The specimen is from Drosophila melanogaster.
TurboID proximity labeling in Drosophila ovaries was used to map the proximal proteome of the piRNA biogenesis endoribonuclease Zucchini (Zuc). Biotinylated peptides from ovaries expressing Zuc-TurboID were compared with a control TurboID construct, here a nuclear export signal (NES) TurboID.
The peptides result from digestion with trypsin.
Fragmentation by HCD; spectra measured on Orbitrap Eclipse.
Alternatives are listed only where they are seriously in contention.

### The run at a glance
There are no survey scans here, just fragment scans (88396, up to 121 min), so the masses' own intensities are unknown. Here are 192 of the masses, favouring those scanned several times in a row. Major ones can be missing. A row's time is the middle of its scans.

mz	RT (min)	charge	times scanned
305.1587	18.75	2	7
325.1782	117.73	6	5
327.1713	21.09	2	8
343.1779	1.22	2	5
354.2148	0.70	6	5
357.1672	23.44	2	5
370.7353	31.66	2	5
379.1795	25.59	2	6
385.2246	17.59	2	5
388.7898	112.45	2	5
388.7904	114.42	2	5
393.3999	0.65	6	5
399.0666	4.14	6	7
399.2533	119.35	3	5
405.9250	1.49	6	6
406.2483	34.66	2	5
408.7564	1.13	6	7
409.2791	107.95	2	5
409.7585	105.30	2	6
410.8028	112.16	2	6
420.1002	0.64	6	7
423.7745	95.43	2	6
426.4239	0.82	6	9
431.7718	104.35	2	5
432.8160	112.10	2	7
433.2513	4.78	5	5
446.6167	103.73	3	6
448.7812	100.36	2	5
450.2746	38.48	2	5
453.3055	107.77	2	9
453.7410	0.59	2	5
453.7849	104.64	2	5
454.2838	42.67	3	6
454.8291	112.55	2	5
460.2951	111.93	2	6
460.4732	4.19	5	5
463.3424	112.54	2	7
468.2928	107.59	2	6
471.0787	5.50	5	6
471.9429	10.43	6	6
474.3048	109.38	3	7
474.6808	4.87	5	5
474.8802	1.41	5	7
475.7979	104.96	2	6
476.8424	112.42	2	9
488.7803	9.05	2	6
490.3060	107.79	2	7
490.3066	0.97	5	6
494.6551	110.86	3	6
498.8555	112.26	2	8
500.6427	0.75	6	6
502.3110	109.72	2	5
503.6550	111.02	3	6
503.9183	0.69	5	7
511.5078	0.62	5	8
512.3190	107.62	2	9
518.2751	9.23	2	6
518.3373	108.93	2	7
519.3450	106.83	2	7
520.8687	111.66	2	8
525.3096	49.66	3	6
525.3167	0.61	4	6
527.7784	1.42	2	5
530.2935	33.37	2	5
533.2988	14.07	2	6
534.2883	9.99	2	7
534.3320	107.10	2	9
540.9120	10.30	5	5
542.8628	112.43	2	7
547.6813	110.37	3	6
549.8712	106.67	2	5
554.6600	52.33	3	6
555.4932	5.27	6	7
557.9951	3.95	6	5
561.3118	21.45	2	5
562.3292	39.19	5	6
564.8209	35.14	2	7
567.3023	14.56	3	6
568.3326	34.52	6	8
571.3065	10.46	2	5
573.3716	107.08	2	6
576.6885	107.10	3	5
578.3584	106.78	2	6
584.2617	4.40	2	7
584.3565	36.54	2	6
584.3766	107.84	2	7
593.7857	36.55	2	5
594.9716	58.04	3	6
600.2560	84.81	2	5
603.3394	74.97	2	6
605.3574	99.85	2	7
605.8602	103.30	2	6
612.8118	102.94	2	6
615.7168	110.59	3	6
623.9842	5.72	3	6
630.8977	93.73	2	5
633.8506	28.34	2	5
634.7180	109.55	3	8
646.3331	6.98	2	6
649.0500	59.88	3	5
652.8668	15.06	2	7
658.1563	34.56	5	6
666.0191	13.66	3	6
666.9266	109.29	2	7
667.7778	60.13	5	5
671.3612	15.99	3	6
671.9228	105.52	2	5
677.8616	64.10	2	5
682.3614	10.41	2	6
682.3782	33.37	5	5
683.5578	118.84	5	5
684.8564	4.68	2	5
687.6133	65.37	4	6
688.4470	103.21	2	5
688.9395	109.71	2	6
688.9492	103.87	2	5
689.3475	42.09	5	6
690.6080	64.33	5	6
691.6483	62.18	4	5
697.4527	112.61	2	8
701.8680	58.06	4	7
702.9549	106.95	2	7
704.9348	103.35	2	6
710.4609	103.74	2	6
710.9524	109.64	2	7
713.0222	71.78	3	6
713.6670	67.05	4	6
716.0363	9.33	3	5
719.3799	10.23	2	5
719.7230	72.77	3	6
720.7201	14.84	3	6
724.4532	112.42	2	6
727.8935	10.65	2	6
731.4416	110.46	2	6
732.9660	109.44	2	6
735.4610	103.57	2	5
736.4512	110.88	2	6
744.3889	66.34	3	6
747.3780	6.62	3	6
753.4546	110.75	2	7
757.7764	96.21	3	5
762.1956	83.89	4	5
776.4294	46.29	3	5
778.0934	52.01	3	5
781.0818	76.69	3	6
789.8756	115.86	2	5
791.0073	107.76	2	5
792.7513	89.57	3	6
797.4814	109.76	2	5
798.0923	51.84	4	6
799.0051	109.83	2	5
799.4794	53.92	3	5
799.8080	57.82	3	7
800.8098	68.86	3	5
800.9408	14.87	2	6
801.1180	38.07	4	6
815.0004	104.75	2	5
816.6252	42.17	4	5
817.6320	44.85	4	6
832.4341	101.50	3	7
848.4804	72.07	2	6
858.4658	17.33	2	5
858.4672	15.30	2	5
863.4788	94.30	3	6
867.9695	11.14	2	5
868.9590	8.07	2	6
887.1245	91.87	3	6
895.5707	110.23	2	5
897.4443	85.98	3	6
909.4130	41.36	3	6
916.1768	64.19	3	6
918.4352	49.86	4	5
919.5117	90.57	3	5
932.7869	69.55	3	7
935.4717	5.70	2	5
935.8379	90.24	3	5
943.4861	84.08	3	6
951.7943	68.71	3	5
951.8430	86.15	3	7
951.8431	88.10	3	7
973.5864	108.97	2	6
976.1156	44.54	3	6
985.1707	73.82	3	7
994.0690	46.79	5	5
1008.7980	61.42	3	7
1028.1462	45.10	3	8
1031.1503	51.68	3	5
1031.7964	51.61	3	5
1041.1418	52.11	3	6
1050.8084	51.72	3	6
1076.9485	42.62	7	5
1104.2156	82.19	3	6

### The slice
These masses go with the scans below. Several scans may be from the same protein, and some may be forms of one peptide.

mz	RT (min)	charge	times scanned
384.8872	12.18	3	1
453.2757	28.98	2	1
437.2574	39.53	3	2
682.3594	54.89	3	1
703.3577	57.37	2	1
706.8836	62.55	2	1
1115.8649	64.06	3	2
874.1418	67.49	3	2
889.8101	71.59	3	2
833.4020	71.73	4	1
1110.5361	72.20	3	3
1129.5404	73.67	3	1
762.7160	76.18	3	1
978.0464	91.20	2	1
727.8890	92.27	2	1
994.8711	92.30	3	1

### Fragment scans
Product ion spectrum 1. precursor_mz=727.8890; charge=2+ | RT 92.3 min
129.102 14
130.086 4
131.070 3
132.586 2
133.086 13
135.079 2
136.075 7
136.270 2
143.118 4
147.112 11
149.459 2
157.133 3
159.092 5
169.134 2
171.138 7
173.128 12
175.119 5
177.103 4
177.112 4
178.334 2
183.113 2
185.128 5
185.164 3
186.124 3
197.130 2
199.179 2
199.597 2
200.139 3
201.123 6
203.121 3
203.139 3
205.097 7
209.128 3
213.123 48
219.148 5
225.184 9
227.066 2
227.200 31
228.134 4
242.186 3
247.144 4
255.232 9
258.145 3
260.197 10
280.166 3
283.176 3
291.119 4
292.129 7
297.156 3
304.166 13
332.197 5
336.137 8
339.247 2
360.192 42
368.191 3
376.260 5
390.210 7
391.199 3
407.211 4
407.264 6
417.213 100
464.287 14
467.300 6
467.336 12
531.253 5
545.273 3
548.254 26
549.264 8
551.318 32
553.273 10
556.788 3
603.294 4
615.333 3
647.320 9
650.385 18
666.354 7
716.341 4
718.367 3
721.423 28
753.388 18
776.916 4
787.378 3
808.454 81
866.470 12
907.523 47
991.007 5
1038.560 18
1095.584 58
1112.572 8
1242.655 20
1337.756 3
Best match: [Acetyl]-AVFGMVSAVSGFIK 0.99
Fragment annotation: 417.213 = b(4); 808.454 = y(8); 1095.584 = y(11); 213.123 = b(2); 907.523 = y(9); 360.192 = b(3); 551.318 = y(5); 721.423 = y(7); 548.254 = b(5); 1242.655 = y(12); 650.385 = y(6); 1038.560 = y(10); 129.102 = y(1)-H2O; 464.287 = y(4); 304.166 = int VFG; 147.112 = y(1); 260.197 = y(2); 647.320 = b(6); 336.137 = int FGM; 292.129 = int SGF; 205.097 = int FG; 407.264 = y(3); 219.148 = int VF-CO; 185.128 = a(2); 332.197 = a(3); 130.086 = y(1)-NH3; 177.103 = int FG-CO; 247.144 = int VF; 716.341 = b(7)-H2O; 787.378 = b(8)-H2O; 242.186 = y(2)-H2O; 258.145 = int VSA; 391.199 = int VSGF

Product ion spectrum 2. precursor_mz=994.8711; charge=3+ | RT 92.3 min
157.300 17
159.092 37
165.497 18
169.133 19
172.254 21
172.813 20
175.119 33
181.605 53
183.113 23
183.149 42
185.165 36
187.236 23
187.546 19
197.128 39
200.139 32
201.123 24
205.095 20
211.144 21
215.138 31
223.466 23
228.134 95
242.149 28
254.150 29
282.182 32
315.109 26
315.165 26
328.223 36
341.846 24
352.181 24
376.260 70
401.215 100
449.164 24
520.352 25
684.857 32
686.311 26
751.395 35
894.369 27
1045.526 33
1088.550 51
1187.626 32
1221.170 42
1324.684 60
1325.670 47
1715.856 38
Best match: INLNSVTLANLLEYVHVSTGLTLDPER as its M+1 isotope 0.90
Fragment annotation: 401.215 = y(3); 228.134 = b(2); 1324.684 = y(12); 1088.550 = y(10); 1715.856 = y(15); 328.223 = int LTL; 175.119 = y(1); 200.139 = a(2); 1187.626 = y(11); 315.165 = y(5)²⁺

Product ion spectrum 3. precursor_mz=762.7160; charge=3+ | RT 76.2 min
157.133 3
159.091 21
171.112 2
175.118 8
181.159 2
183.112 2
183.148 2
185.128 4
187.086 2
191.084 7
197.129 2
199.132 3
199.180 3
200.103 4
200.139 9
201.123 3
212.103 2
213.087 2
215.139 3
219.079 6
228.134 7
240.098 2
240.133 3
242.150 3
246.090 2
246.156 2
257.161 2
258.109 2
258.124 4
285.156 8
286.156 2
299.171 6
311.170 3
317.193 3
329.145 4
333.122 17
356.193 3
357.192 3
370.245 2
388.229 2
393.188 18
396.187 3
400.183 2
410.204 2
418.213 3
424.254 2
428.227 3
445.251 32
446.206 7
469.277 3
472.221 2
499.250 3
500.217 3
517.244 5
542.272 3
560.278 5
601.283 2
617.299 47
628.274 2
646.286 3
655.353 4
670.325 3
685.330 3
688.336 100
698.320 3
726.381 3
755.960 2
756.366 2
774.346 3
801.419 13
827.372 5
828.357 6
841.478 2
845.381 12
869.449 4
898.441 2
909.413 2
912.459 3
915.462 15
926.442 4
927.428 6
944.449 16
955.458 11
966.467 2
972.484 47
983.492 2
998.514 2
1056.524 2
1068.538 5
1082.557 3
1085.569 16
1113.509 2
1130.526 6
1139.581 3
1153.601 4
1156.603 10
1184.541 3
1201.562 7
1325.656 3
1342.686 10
Best match: SMNLAEQAVWALGNIAGDGAAAR 0.99
Fragment annotation: 688.336 = y(8); 617.299 = y(7); 972.484 = y(11); 445.251 = y(5); 159.091 = Imm-W; 333.122 = b(3); 1085.569 = y(12); 944.449 = b(9); 915.462 = y(10); 801.419 = y(9); 845.381 = b(8); 955.458 = y(11)-NH3; 1342.686 = y(14); 1156.603 = y(13); 200.139 = int NL-CO; 175.118 = y(1); 285.156 = int LGN; 191.084 = a(2); 1201.562 = b(11); 446.206 = b(4); 228.134 = int NL; 927.428 = b(9)-NH3; 299.171 = int NLA; 219.079 = b(2); 828.357 = b(8)-NH3; 1130.526 = b(10); 827.372 = b(8)-H2O; 560.278 = y(6); 517.244 = b(5); 1068.538 = y(12)-NH3; 926.442 = b(9)-H2O; 329.145 = int AEQ; 258.124 = int WA; 200.103 = int QA; 185.128 = int LA; 646.286 = b(6); 1325.656 = y(14)-NH3; 418.213 = a(4); 317.193 = y(3); 542.272 = y(6)-H2O; 774.346 = b(7); 357.192 = int AVW; 356.193 = int ALGN; 1139.581 = y(13)-NH3; 1184.541 = b(11)-NH3; 500.217 = b(5)-NH3; 428.227 = y(5)-NH3; 670.325 = y(8)-H2O; 157.133 = int LA-CO; 912.459 = y(19)-NH3²⁺; 242.150 = int ALG; 400.183 = int AEQA; 898.441 = y(10)-NH3; 286.156 = int VW; 171.112 = int AV; 246.156 = y(2); 628.274 = b(6)-H2O; 240.098 = int EQ-H2O; 388.229 = y(4); 246.090 = int MN; 1113.509 = b(10)-NH3; 258.109 = int EQ

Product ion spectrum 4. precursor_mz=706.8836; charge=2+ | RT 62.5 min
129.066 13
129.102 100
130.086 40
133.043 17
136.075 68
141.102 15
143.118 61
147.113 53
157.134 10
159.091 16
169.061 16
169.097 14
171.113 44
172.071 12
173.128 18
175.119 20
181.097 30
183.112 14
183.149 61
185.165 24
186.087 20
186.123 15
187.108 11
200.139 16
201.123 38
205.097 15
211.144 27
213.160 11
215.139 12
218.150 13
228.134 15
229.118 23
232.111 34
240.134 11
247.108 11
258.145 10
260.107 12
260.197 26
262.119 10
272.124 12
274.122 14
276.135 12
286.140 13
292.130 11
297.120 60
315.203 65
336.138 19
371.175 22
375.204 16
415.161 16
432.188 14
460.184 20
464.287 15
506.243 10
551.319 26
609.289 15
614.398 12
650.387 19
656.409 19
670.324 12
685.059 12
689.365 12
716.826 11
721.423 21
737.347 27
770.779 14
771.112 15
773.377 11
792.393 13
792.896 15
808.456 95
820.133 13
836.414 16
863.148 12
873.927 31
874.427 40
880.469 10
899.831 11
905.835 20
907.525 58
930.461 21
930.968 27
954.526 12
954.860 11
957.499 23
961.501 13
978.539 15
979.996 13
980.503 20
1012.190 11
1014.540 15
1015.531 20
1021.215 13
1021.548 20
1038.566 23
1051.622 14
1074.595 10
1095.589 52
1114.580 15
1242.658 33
Compared with scan 1, the neutral mass is about 42.01 Da lighter. Shared peaks include scan 1's y(5), y(6), y(7), y(8), y(9), y(10), y(11) and y(12). Moved by the same mass: scan 1's b(2) to 171.113, b(4) to 375.204, b(5) to 506.243.
Best match: AVFGMVSAVSGFIK 0.99
Fragment annotation: 129.102 = y(1)-H2O; 808.456 = y(8); 143.118 = a(2); 907.525 = y(9); 147.113 = y(1); 1095.589 = y(11); 171.113 = b(2); 130.086 = y(1)-NH3; 1242.658 = y(12); 551.319 = y(5); 260.197 = y(2); 1038.566 = y(10); 721.423 = y(7); 1021.548 = y(10)-NH3; 336.138 = int FGM; 650.387 = y(6); 375.204 = b(4); 464.287 = y(4); 292.130 = int SGF; 240.134 = int VSA-H2O; 258.145 = int VSA; 506.243 = b(5)

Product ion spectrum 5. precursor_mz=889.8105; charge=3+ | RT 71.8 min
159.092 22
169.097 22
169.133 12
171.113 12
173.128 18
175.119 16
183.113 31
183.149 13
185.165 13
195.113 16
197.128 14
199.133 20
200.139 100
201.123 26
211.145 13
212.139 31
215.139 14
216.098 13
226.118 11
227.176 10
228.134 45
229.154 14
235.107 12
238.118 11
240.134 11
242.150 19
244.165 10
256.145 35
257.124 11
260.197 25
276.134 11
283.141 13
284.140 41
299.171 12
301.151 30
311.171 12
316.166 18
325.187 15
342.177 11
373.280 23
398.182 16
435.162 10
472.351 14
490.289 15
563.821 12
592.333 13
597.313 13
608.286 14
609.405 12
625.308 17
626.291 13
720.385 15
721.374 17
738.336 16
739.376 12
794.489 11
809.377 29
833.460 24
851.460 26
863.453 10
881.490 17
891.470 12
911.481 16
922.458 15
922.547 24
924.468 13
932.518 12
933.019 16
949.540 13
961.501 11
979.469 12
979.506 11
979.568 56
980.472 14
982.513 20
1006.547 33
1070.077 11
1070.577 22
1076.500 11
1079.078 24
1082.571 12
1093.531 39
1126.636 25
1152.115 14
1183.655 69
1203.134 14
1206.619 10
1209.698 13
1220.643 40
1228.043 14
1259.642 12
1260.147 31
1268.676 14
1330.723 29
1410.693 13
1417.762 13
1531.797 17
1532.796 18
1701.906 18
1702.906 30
Best match: unknown

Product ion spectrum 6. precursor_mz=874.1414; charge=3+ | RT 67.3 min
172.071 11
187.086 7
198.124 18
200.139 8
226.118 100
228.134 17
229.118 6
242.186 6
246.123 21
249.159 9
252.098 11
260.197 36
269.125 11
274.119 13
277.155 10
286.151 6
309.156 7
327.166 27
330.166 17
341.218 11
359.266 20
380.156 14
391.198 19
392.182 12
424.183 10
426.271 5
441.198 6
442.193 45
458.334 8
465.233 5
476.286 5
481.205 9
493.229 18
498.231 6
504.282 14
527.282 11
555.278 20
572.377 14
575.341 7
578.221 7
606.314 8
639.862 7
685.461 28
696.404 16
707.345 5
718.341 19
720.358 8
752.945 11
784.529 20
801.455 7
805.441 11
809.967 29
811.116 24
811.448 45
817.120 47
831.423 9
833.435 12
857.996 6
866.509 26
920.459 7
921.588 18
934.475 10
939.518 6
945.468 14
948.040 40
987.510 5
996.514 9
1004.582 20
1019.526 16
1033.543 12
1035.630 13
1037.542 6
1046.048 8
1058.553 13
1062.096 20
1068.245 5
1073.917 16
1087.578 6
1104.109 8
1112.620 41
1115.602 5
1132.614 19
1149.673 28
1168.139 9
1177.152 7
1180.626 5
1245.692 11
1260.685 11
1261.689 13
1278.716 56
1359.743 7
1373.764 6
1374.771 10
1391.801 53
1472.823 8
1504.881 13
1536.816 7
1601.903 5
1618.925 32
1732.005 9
Best match: GNPQTDIYINIIENNHVLNVVLK 0.99
Fragment annotation: 226.118 = int PQ; 1278.716 = y(11); 1391.801 = y(12); 817.120 = y(21)³⁺; 442.193 = int PQTD; 1112.620 = y(19)²⁺; 948.040 = y(16)²⁺; 260.197 = y(2); 1618.925 = y(14); 809.967 = y(14)²⁺; 1149.673 = y(10); 685.461 = y(6); 327.166 = int PQT; 866.509 = y(15)²⁺; 1062.096 = y(18)²⁺; 359.266 = y(3); 555.278 = int PQTDI; 1004.582 = y(17)²⁺; 784.529 = y(7); 718.341 = int PQTDIY; 391.198 = int YIN; 493.229 = int TDIY; 198.124 = int PQ-CO; 921.588 = y(8); 228.134 = int IN; 330.166 = int TDI; 696.404 = y(12)²⁺; 572.377 = y(5); 380.156 = b(4)-NH3; 504.282 = int IYIN; 1261.689 = y(11)-NH3; 1504.881 = y(13); 1035.630 = y(9); 392.182 = int DIY; 252.098 = b(3)-NH3; 172.071 = b(2); 269.125 = b(3); 341.218 = int INI; 752.945 = y(13)²⁺; 277.155 = int IY; 1374.771 = y(12)-NH3; 249.159 = int IY-CO; 1168.139 = y(20)-NH3²⁺; 1732.005 = y(15); 481.205 = b(5)-NH3; 458.334 = y(4); 1104.109 = y(19)-NH3²⁺; 200.139 = int IN-CO; 309.156 = int PQT-H2O; 639.862 = y(11)²⁺; 575.341 = y(10)²⁺; 801.455 = y(14)-NH3²⁺; 242.186 = y(2)-H2O; 229.118 = int DI; 857.996 = y(15)-NH3²⁺; 498.231 = b(5); 426.271 = int VLNV; 1601.903 = y(14)-NH3

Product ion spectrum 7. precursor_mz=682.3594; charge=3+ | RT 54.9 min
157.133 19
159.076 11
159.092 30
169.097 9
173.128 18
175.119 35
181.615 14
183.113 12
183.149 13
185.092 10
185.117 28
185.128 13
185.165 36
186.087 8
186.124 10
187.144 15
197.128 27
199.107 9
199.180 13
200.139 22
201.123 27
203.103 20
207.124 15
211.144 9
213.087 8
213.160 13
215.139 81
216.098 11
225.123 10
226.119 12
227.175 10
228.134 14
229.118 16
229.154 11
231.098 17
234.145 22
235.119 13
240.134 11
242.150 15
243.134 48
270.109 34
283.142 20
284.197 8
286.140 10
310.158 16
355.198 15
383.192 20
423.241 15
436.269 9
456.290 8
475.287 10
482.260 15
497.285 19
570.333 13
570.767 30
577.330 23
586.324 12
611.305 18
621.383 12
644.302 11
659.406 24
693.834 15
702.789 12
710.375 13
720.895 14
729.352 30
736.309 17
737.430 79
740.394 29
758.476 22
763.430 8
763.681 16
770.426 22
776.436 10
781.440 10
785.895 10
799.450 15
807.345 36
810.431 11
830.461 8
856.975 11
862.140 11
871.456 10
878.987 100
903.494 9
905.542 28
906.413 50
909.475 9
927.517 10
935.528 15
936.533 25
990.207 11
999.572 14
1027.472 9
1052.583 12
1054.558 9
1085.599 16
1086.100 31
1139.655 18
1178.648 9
Best match: C[Carbamidomethyl]VIEHN[Ammonia-loss]AVPHFVALLQSK 0.70
Fragment annotation: 906.413 = b(8); 807.345 = b(7); 729.352 = b(13)²⁺; 570.767 = b(10)²⁺; 905.542 = y(8); 659.406 = y(6); 758.476 = y(7); 234.145 = y(2); 1139.655 = y(10); 736.309 = b(6); 693.834 = b(12)²⁺; 570.333 = y(10)²⁺; 644.302 = b(11)²⁺; 785.895 = b(14)²⁺; 475.287 = y(4)

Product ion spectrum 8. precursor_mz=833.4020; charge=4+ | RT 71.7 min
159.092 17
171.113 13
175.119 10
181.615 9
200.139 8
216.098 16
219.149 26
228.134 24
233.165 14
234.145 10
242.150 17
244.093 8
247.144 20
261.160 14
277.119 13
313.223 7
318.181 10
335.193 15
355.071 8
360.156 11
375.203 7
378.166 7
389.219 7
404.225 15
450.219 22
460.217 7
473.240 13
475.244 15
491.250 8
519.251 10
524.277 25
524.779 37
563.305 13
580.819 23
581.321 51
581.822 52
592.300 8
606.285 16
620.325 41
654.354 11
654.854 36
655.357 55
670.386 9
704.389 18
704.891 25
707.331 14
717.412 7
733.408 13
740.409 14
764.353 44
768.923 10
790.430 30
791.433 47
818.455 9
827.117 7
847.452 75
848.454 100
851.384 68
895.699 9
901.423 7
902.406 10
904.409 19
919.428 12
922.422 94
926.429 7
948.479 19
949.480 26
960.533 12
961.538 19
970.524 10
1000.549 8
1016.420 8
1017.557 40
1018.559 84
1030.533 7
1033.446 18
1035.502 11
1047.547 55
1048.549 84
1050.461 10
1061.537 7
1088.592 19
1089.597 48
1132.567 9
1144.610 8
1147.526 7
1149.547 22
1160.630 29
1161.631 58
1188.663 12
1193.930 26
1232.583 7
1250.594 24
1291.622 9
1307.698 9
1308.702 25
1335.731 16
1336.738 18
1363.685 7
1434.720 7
Best match: FLQNTNNSMLQFEAAWALTNIASGTSDQTR as its M+1 isotope 0.99
Fragment annotation: 922.422 = y(9); 851.384 = y(8); 764.353 = y(7); 1250.594 = y(12); 1149.547 = y(11); 904.409 = y(9)-H2O; 1033.446 = b(9)-NH3; 159.092 = Imm-W; 606.285 = y(5); 216.098 = int ASG; 404.225 = y(3); 233.165 = a(2); 261.160 = b(2); 707.331 = y(6); 919.428 = b(8); 1035.502 = y(10); 902.406 = b(8)-NH3; 1050.461 = b(9); 519.251 = y(4); 175.119 = y(1); 1232.583 = y(12)-H2O; 901.423 = b(8)-H2O; 1434.720 = y(14); 389.219 = b(3); 1363.685 = y(13)

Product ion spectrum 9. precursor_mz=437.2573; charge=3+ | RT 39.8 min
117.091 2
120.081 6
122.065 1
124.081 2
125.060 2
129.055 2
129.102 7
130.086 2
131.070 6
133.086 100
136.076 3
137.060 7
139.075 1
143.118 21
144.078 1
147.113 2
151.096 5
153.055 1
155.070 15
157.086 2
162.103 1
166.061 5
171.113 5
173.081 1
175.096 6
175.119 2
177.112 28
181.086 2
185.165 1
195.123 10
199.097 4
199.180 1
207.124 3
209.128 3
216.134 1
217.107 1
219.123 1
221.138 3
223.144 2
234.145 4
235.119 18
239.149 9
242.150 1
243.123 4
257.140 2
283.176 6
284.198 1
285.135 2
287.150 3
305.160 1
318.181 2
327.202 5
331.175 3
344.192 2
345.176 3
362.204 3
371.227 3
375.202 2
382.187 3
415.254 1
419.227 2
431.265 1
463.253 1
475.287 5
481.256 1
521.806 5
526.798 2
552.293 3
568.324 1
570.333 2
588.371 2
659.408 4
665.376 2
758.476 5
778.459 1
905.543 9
Best match: AVPHFVALLQSK 0.99
Fragment annotation: 143.118 = a(2); 905.543 = y(8); 129.102 = y(1)-H2O; 120.081 = Imm-F; 758.476 = y(7); 171.113 = b(2); 521.806 = y(9)²⁺; 475.287 = y(4); 234.145 = y(2); 659.408 = y(6); 371.227 = y(7)-NH3²⁺; 345.176 = y(3)-NH3; 382.187 = int PHF; 362.204 = y(3); 552.293 = b(5); 344.192 = y(3)-H2O; 588.371 = y(5); 665.376 = int PHFVAL; 570.333 = y(10)²⁺; 147.113 = y(1); 318.181 = int FVA; 130.086 = y(1)-NH3; 431.265 = int FVAL; 481.256 = int VPHF; 216.134 = y(2)-H2O; 284.198 = int VAL

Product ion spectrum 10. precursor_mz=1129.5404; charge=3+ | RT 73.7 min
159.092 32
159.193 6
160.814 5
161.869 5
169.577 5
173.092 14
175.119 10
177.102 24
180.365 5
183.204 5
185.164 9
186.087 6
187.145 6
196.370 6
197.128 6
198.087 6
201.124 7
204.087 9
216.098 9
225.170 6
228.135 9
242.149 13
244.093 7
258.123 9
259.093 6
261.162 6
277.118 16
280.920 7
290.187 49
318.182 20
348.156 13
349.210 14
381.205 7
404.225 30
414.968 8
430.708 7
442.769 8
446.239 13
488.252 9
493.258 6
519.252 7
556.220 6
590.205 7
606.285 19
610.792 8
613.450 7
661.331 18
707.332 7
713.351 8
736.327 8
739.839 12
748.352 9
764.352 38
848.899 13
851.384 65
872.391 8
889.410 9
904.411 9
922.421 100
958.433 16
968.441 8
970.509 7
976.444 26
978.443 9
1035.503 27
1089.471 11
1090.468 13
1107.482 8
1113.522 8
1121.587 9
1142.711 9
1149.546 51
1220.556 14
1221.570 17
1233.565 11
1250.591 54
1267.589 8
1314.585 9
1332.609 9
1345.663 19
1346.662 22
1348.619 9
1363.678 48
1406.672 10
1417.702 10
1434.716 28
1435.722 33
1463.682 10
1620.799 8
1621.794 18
Best match: [Carbamidomethyl]-FLQNTNNSMLQFEAAWALTNIASGTSDQTR 0.55
Fragment annotation: 922.421 = y(9); 851.384 = y(8); 1250.591 = y(12); 1149.546 = y(11); 290.187 = a(2); 1363.678 = y(13); 764.352 = y(7); 1435.722 = y(14) isotope; 159.092 = Imm-W; 404.225 = y(3); 1434.716 = y(14); 1035.503 = y(10); 976.444 = b(8); 177.102 = a(1); 1346.662 = y(13)-NH3; 318.182 = b(2); 606.285 = y(5); 1345.663 = y(13)-H2O; 661.331 = b(5); 958.433 = b(8)-H2O; 277.118 = int FE; 1220.556 = b(10); 348.156 = int FEA; 1090.468 = b(9)-NH3; 242.149 = int LQ; 446.239 = b(3); 1233.565 = y(12)-NH3; 1089.471 = b(9)-H2O; 1417.702 = y(14)-NH3; 175.119 = y(1); 228.135 = int NI; 216.098 = int NT; 258.123 = int AW; 889.410 = b(7); 904.411 = y(9)-H2O; 1348.619 = b(11); 1107.482 = b(9); 872.391 = b(7)-NH3; 1620.799 = y(15); 519.252 = y(4); 244.093 = int DQ; 707.332 = y(6); 198.087 = int NT-H2O

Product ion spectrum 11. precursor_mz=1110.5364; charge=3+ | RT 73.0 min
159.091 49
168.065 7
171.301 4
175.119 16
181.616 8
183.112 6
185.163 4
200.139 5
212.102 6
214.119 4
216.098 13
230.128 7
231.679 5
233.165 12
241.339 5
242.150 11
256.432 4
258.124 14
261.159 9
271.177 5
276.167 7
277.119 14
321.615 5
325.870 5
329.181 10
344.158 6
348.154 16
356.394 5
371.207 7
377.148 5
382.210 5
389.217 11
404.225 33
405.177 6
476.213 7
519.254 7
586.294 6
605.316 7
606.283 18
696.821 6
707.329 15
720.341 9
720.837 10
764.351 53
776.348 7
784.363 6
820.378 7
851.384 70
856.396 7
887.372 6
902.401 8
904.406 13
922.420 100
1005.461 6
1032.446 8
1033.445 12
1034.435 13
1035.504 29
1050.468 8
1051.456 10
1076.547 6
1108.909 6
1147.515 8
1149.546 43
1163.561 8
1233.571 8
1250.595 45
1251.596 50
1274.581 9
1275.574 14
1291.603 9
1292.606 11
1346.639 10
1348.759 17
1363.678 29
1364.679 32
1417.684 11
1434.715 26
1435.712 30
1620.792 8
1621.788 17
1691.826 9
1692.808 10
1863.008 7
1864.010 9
Best match: FLQNTNNSMLQFEAAWALTNIASGTSDQTR 0.99
Fragment annotation: 922.420 = y(9); 851.384 = y(8); 764.351 = y(7); 1251.596 = y(12) isotope; 159.091 = Imm-W; 1250.595 = y(12); 1149.546 = y(11); 404.225 = y(3); 1364.679 = y(13) isotope; 1435.712 = y(14) isotope; 1035.504 = y(10); 1363.678 = y(13); 1434.715 = y(14); 606.283 = y(5); 175.119 = y(1); 348.154 = int FEA; 707.329 = y(6); 277.119 = int FE; 1275.574 = b(11)-NH3 isotope; 258.124 = int AW; 216.098 = int NT; 904.406 = y(9)-H2O; 1033.445 = b(9)-NH3; 233.165 = a(2); 242.150 = int LQ; 1417.684 = y(14)-NH3; 1292.606 = b(11) isotope; 389.217 = b(3); 329.181 = int LTN; 1274.581 = b(11)-NH3; 1691.826 = y(16); 1291.603 = b(11); 261.159 = b(2); 1032.446 = b(9)-H2O; 1050.468 = b(9); 1620.792 = y(15); 902.401 = b(8)-NH3; 1233.571 = y(12)-NH3; 230.128 = int AW-CO; 476.213 = int QFEA; 519.254 = y(4); 371.207 = b(3)-H2O; 276.167 = y(2); 405.177 = int QFE; 344.158 = int QNT; 586.294 = b(5)-H2O

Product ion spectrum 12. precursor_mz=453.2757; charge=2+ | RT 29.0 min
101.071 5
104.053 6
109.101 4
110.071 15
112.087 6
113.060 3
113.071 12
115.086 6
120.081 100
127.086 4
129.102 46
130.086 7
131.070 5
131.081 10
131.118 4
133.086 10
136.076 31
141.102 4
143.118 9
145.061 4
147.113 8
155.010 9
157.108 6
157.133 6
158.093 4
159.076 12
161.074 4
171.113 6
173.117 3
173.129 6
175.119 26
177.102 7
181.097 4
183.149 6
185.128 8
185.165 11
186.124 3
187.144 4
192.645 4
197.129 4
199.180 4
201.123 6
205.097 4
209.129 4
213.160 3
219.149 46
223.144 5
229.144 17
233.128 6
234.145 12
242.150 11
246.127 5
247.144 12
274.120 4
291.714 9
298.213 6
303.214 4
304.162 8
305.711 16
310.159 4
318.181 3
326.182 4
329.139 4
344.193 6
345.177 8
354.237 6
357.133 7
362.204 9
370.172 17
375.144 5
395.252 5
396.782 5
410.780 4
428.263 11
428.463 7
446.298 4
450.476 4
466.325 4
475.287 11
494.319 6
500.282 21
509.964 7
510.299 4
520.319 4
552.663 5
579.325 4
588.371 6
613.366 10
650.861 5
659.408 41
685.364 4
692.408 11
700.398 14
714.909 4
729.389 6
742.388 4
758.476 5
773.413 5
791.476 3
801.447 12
Relative to scan 9, the neutral mass is about 404.21 Da lighter. Shared peaks include that scan's y(1), y(2), y(3), y(4), y(5), y(6) and y(7).
Best match: FVALLQSK 0.99
Fragment annotation: 120.081 = Imm-F; 219.149 = a(2); 129.102 = y(1)-H2O; 659.408 = y(6); 229.144 = y(4)-H2O²⁺; 247.144 = b(2); 234.145 = y(2); 475.287 = y(4); 362.204 = y(3); 147.113 = y(1); 345.177 = y(3)-NH3; 130.086 = y(1)-NH3; 344.193 = y(3)-H2O; 298.213 = int ALL; 588.371 = y(5); 758.476 = y(7); 101.071 = Imm-Q; 318.181 = b(3)

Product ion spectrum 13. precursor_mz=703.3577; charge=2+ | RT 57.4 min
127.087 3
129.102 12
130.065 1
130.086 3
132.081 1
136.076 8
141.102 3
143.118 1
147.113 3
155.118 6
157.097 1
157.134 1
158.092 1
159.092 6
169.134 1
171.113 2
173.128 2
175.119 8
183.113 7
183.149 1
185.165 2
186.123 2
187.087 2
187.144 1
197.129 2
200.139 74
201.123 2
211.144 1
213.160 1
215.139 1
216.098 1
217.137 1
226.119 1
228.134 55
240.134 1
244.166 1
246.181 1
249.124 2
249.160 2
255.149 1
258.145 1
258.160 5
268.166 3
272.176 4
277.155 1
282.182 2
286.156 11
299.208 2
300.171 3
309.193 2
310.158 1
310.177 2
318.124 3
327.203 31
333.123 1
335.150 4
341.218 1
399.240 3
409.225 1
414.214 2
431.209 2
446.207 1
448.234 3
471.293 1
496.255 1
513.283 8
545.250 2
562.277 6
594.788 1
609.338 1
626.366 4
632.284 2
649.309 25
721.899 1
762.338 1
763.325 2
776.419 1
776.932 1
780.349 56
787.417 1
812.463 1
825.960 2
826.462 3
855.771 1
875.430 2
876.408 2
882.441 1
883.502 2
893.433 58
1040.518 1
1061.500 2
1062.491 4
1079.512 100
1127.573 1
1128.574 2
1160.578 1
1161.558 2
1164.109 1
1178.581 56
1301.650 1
Best match: NIVWLMSNLC[Carbamidomethyl]R 0.99
Fragment annotation: 1079.512 = y(8); 200.139 = a(2); 893.433 = y(7); 1178.581 = y(9); 780.349 = y(6); 228.134 = b(2); 327.203 = b(3); 649.309 = y(5); 286.156 = int VW; 513.283 = b(4); 175.119 = y(1); 159.092 = Imm-W; 562.277 = y(4); 258.160 = int VW-CO; 272.176 = int WL-CO; 626.366 = b(5); 1062.491 = y(8)-NH3; 335.150 = y(2); 399.240 = int IVW; 318.124 = y(2)-NH3; 300.171 = int WL; 448.234 = y(3); 310.177 = b(3)-NH3; 876.408 = y(7)-NH3; 763.325 = y(6)-NH3; 299.208 = a(3); 431.209 = y(3)-NH3; 1161.558 = y(9)-NH3; 309.193 = b(3)-H2O; 1061.500 = y(8)-H2O; 545.250 = y(4)-NH3; 185.165 = int IV-CO; 632.284 = y(5)-NH3; 875.430 = y(7)-H2O; 762.338 = y(6)-H2O; 496.255 = b(4)-NH3; 213.160 = int IV; 446.207 = int LMSN; 1160.578 = y(9)-H2O; 158.092 = y(1)-NH3; 333.123 = int MSN; 609.338 = b(5)-NH3

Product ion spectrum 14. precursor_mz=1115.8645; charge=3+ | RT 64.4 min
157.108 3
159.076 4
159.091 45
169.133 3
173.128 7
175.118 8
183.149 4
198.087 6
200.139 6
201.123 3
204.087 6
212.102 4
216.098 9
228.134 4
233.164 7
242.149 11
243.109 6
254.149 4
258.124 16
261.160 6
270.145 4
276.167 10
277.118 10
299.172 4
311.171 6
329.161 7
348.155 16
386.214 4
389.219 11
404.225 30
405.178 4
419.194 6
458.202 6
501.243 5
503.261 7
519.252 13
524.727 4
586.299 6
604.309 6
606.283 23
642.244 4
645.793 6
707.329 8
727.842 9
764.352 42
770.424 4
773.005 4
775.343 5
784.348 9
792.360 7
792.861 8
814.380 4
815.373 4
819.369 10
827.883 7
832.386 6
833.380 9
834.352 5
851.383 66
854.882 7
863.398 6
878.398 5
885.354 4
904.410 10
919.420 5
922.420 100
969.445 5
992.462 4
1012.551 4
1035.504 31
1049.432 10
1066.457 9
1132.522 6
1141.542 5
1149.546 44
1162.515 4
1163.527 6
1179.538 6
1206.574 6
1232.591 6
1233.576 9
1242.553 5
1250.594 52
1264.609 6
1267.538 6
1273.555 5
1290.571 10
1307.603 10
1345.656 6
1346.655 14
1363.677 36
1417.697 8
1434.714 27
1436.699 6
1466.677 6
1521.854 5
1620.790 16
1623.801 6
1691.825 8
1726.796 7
Against scan 11, the neutral mass is about 15.98 Da heavier. Recurring here: scan 11's y(9), y(10), y(11), y(12), y(13), y(14), y(15) and y(16). Moved by the same mass: scan 11's b(9) to 1066.457, b(11) to 1307.603.
Best match: FLQNTNNSM[Oxidation]LQFEAAWALTNIASGTSDQTR 0.99
Fragment annotation: 922.420 = y(9); 851.383 = y(8); 1250.594 = y(12); 159.091 = Imm-W; 1149.546 = y(11); 764.352 = y(7); 1363.677 = y(13); 1035.504 = y(10); 404.225 = y(3); 1434.714 = y(14); 606.283 = y(5); 1620.790 = y(15); 348.155 = int SM[Oxidation]L; 258.124 = int AW; 1346.655 = y(13)-NH3; 519.252 = y(4); 242.149 = int LQ; 389.219 = b(3); 1307.603 = b(11); 277.118 = int FE; 276.167 = y(2); 1290.571 = b(11)-NH3; 904.410 = y(9)-H2O; 1049.432 = b(9)-NH3; 833.380 = y(8)-H2O; 216.098 = int NT; 1233.576 = y(12)-NH3; 1066.457 = b(9); 175.118 = y(1); 1691.825 = y(16); 1417.697 = y(14)-NH3; 707.329 = y(6); 329.161 = int AAW; 233.164 = a(2); 503.261 = b(4); 200.139 = int NI-CO; 1179.538 = b(10); 604.309 = b(5); 243.109 = int QN; 832.386 = b(7); 1132.522 = y(11)-NH3; 419.194 = int FEAA; 198.087 = int NT-H2O; 1232.591 = y(12)-H2O; 586.299 = b(5)-H2O; 261.160 = b(2); 458.202 = int EAAW; 1345.656 = y(13)-H2O; 501.243 = y(4)-H2O; 919.420 = b(8); 834.352 = y(8)-NH3; 405.178 = int QFE; 1162.515 = b(10)-NH3; 386.214 = y(3)-H2O; 815.373 = b(7)-NH3; 299.172 = int NIA; 814.380 = b(7)-H2O; 228.134 = int NI; 159.076 = int AS; 157.108 = y(1)-H2O

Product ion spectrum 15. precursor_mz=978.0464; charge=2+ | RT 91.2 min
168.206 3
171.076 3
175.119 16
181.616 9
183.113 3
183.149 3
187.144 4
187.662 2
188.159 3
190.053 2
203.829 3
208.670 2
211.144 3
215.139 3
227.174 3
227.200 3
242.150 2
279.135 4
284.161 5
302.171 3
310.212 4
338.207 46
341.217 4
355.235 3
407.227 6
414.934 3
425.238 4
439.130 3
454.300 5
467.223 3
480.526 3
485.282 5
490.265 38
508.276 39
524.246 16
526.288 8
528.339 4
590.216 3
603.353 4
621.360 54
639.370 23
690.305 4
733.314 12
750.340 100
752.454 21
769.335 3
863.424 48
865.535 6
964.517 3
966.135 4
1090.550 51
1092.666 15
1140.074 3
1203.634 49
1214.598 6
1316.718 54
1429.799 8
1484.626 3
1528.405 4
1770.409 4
Best match: [Gln->pyro-Glu]-QILSTIIINIIPEGYER 0.99
Fragment annotation: 750.340 = y(6); 621.360 = b(6)-H2O; 1316.718 = y(11); 1090.550 = y(9); 1203.634 = y(10); 863.424 = y(7); 338.207 = b(3); 508.276 = b(5)-H2O; 639.370 = b(6); 752.454 = b(7); 524.246 = y(4); 175.119 = y(1); 1092.666 = b(10); 733.314 = y(6)-NH3; 526.288 = b(5); 1429.799 = y(12); 865.535 = b(8); 407.227 = b(4)-H2O; 284.161 = int LST-H2O; 454.300 = int IIIN; 341.217 = int IIN; 310.212 = a(3); 425.238 = b(4); 187.144 = int TI-CO; 215.139 = int TI; 227.174 = int IL; 467.223 = y(3); 302.171 = int LST; 183.149 = int IP-CO; 211.144 = int IP

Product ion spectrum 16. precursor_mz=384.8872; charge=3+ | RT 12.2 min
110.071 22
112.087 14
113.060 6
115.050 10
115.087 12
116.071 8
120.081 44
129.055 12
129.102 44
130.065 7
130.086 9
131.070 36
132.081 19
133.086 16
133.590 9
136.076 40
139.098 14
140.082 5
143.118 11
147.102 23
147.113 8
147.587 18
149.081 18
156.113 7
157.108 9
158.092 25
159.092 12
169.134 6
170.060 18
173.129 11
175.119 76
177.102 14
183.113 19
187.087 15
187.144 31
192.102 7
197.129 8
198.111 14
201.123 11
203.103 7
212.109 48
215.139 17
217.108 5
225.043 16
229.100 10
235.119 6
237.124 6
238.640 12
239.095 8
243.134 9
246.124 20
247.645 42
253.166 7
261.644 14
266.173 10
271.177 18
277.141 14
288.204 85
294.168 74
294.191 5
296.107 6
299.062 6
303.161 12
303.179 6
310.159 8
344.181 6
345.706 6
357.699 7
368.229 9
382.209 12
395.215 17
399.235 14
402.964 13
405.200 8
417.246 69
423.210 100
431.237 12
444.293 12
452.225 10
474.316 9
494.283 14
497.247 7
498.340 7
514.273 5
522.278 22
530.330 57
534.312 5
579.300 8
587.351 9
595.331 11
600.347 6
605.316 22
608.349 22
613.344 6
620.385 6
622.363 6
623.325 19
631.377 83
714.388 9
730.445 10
Best match: RHEVTIELR 0.99
Fragment annotation: 423.210 = b(3); 288.204 = y(2); 631.377 = y(5); 175.119 = y(1); 294.168 = b(2); 417.246 = y(3); 530.330 = y(4); 212.109 = b(3)²⁺; 187.144 = int TI-CO; 158.092 = y(1)-NH3; 522.278 = b(4); 605.316 = b(5)-H2O; 110.071 = Imm-H; 183.113 = int VT-H2O; 623.325 = b(5); 271.177 = y(2)-NH3; 147.587 = b(2)²⁺; 215.139 = int TI; 395.215 = a(3); 277.141 = b(2)-NH3; 399.235 = y(3)-H2O; 261.644 = b(4)²⁺; 494.283 = a(4); 112.087 = Imm-R-NH3; 303.161 = b(5)-H2O²⁺; 173.129 = int VT-CO; 201.123 = int VT; 595.331 = a(5); 730.445 = y(6); 266.173 = a(2); 243.134 = int IE; 157.108 = y(1)-H2O; 197.129 = int TI-H2O; 405.200 = b(3)-H2O; 203.103 = b(3)-H2O²⁺; 344.181 = int TIE

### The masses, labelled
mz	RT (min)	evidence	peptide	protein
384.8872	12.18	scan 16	RHEVTIELR	Pen
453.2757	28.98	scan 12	FVALLQSK	Pen
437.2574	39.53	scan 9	AVPHFVALLQSK	Pen
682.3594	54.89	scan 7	C[Carbamidomethyl]VIEHN[Ammonia-loss]AVPHFVALLQSK (uncertain)	Pen, if the peptide is right
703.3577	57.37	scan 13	NIVWLMSNLC[Carbamidomethyl]R	Pen
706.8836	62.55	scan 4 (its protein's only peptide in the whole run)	AVFGMVSAVSGFIK	Inx3 (rests on one peptide)
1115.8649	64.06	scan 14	FLQNTNNSM[Oxidation]LQFEAAWALTNIASGTSDQTR	Pen
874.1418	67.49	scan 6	GNPQTDIYINIIENNHVLNVVLK	RpI1
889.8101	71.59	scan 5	no label	-
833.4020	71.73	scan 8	FLQNTNNSMLQFEAAWALTNIASGTSDQTR as its M+1 isotope	Pen
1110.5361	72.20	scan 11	FLQNTNNSMLQFEAAWALTNIASGTSDQTR	Pen
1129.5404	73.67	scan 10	[Carbamidomethyl]-FLQNTNNSMLQFEAAWALTNIASGTSDQTR (uncertain)	Pen, if the peptide is right
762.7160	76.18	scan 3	SMNLAEQAVWALGNIAGDGAAAR	Pen
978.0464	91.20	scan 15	[Gln->pyro-Glu]-QILSTIIINIIPEGYER	RpI1
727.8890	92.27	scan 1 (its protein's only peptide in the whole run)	[Acetyl]-AVFGMVSAVSGFIK	Inx3 (rests on one peptide)
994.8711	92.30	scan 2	INLNSVTLANLLEYVHVSTGLTLDPER as its M+1 isotope	RpI1

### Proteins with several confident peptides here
- Scans 2, 6 and 15: 3 peptides of DNA-directed RNA polymerase I subunit RPA1 (RpI1, P91875). These scans cover residues 319-341, 663-679 and 1248-1274 of its 1642 residues.
- Scans 3, 8, 9, 11, 12, 13, 14 and 16: 6 peptides of Importin subunit alpha (Pen, P52295). These scans cover residues 27-35, 120-149, 156-190 and 217-227 of its 522 residues. Scans 7 and 10 may belong here too.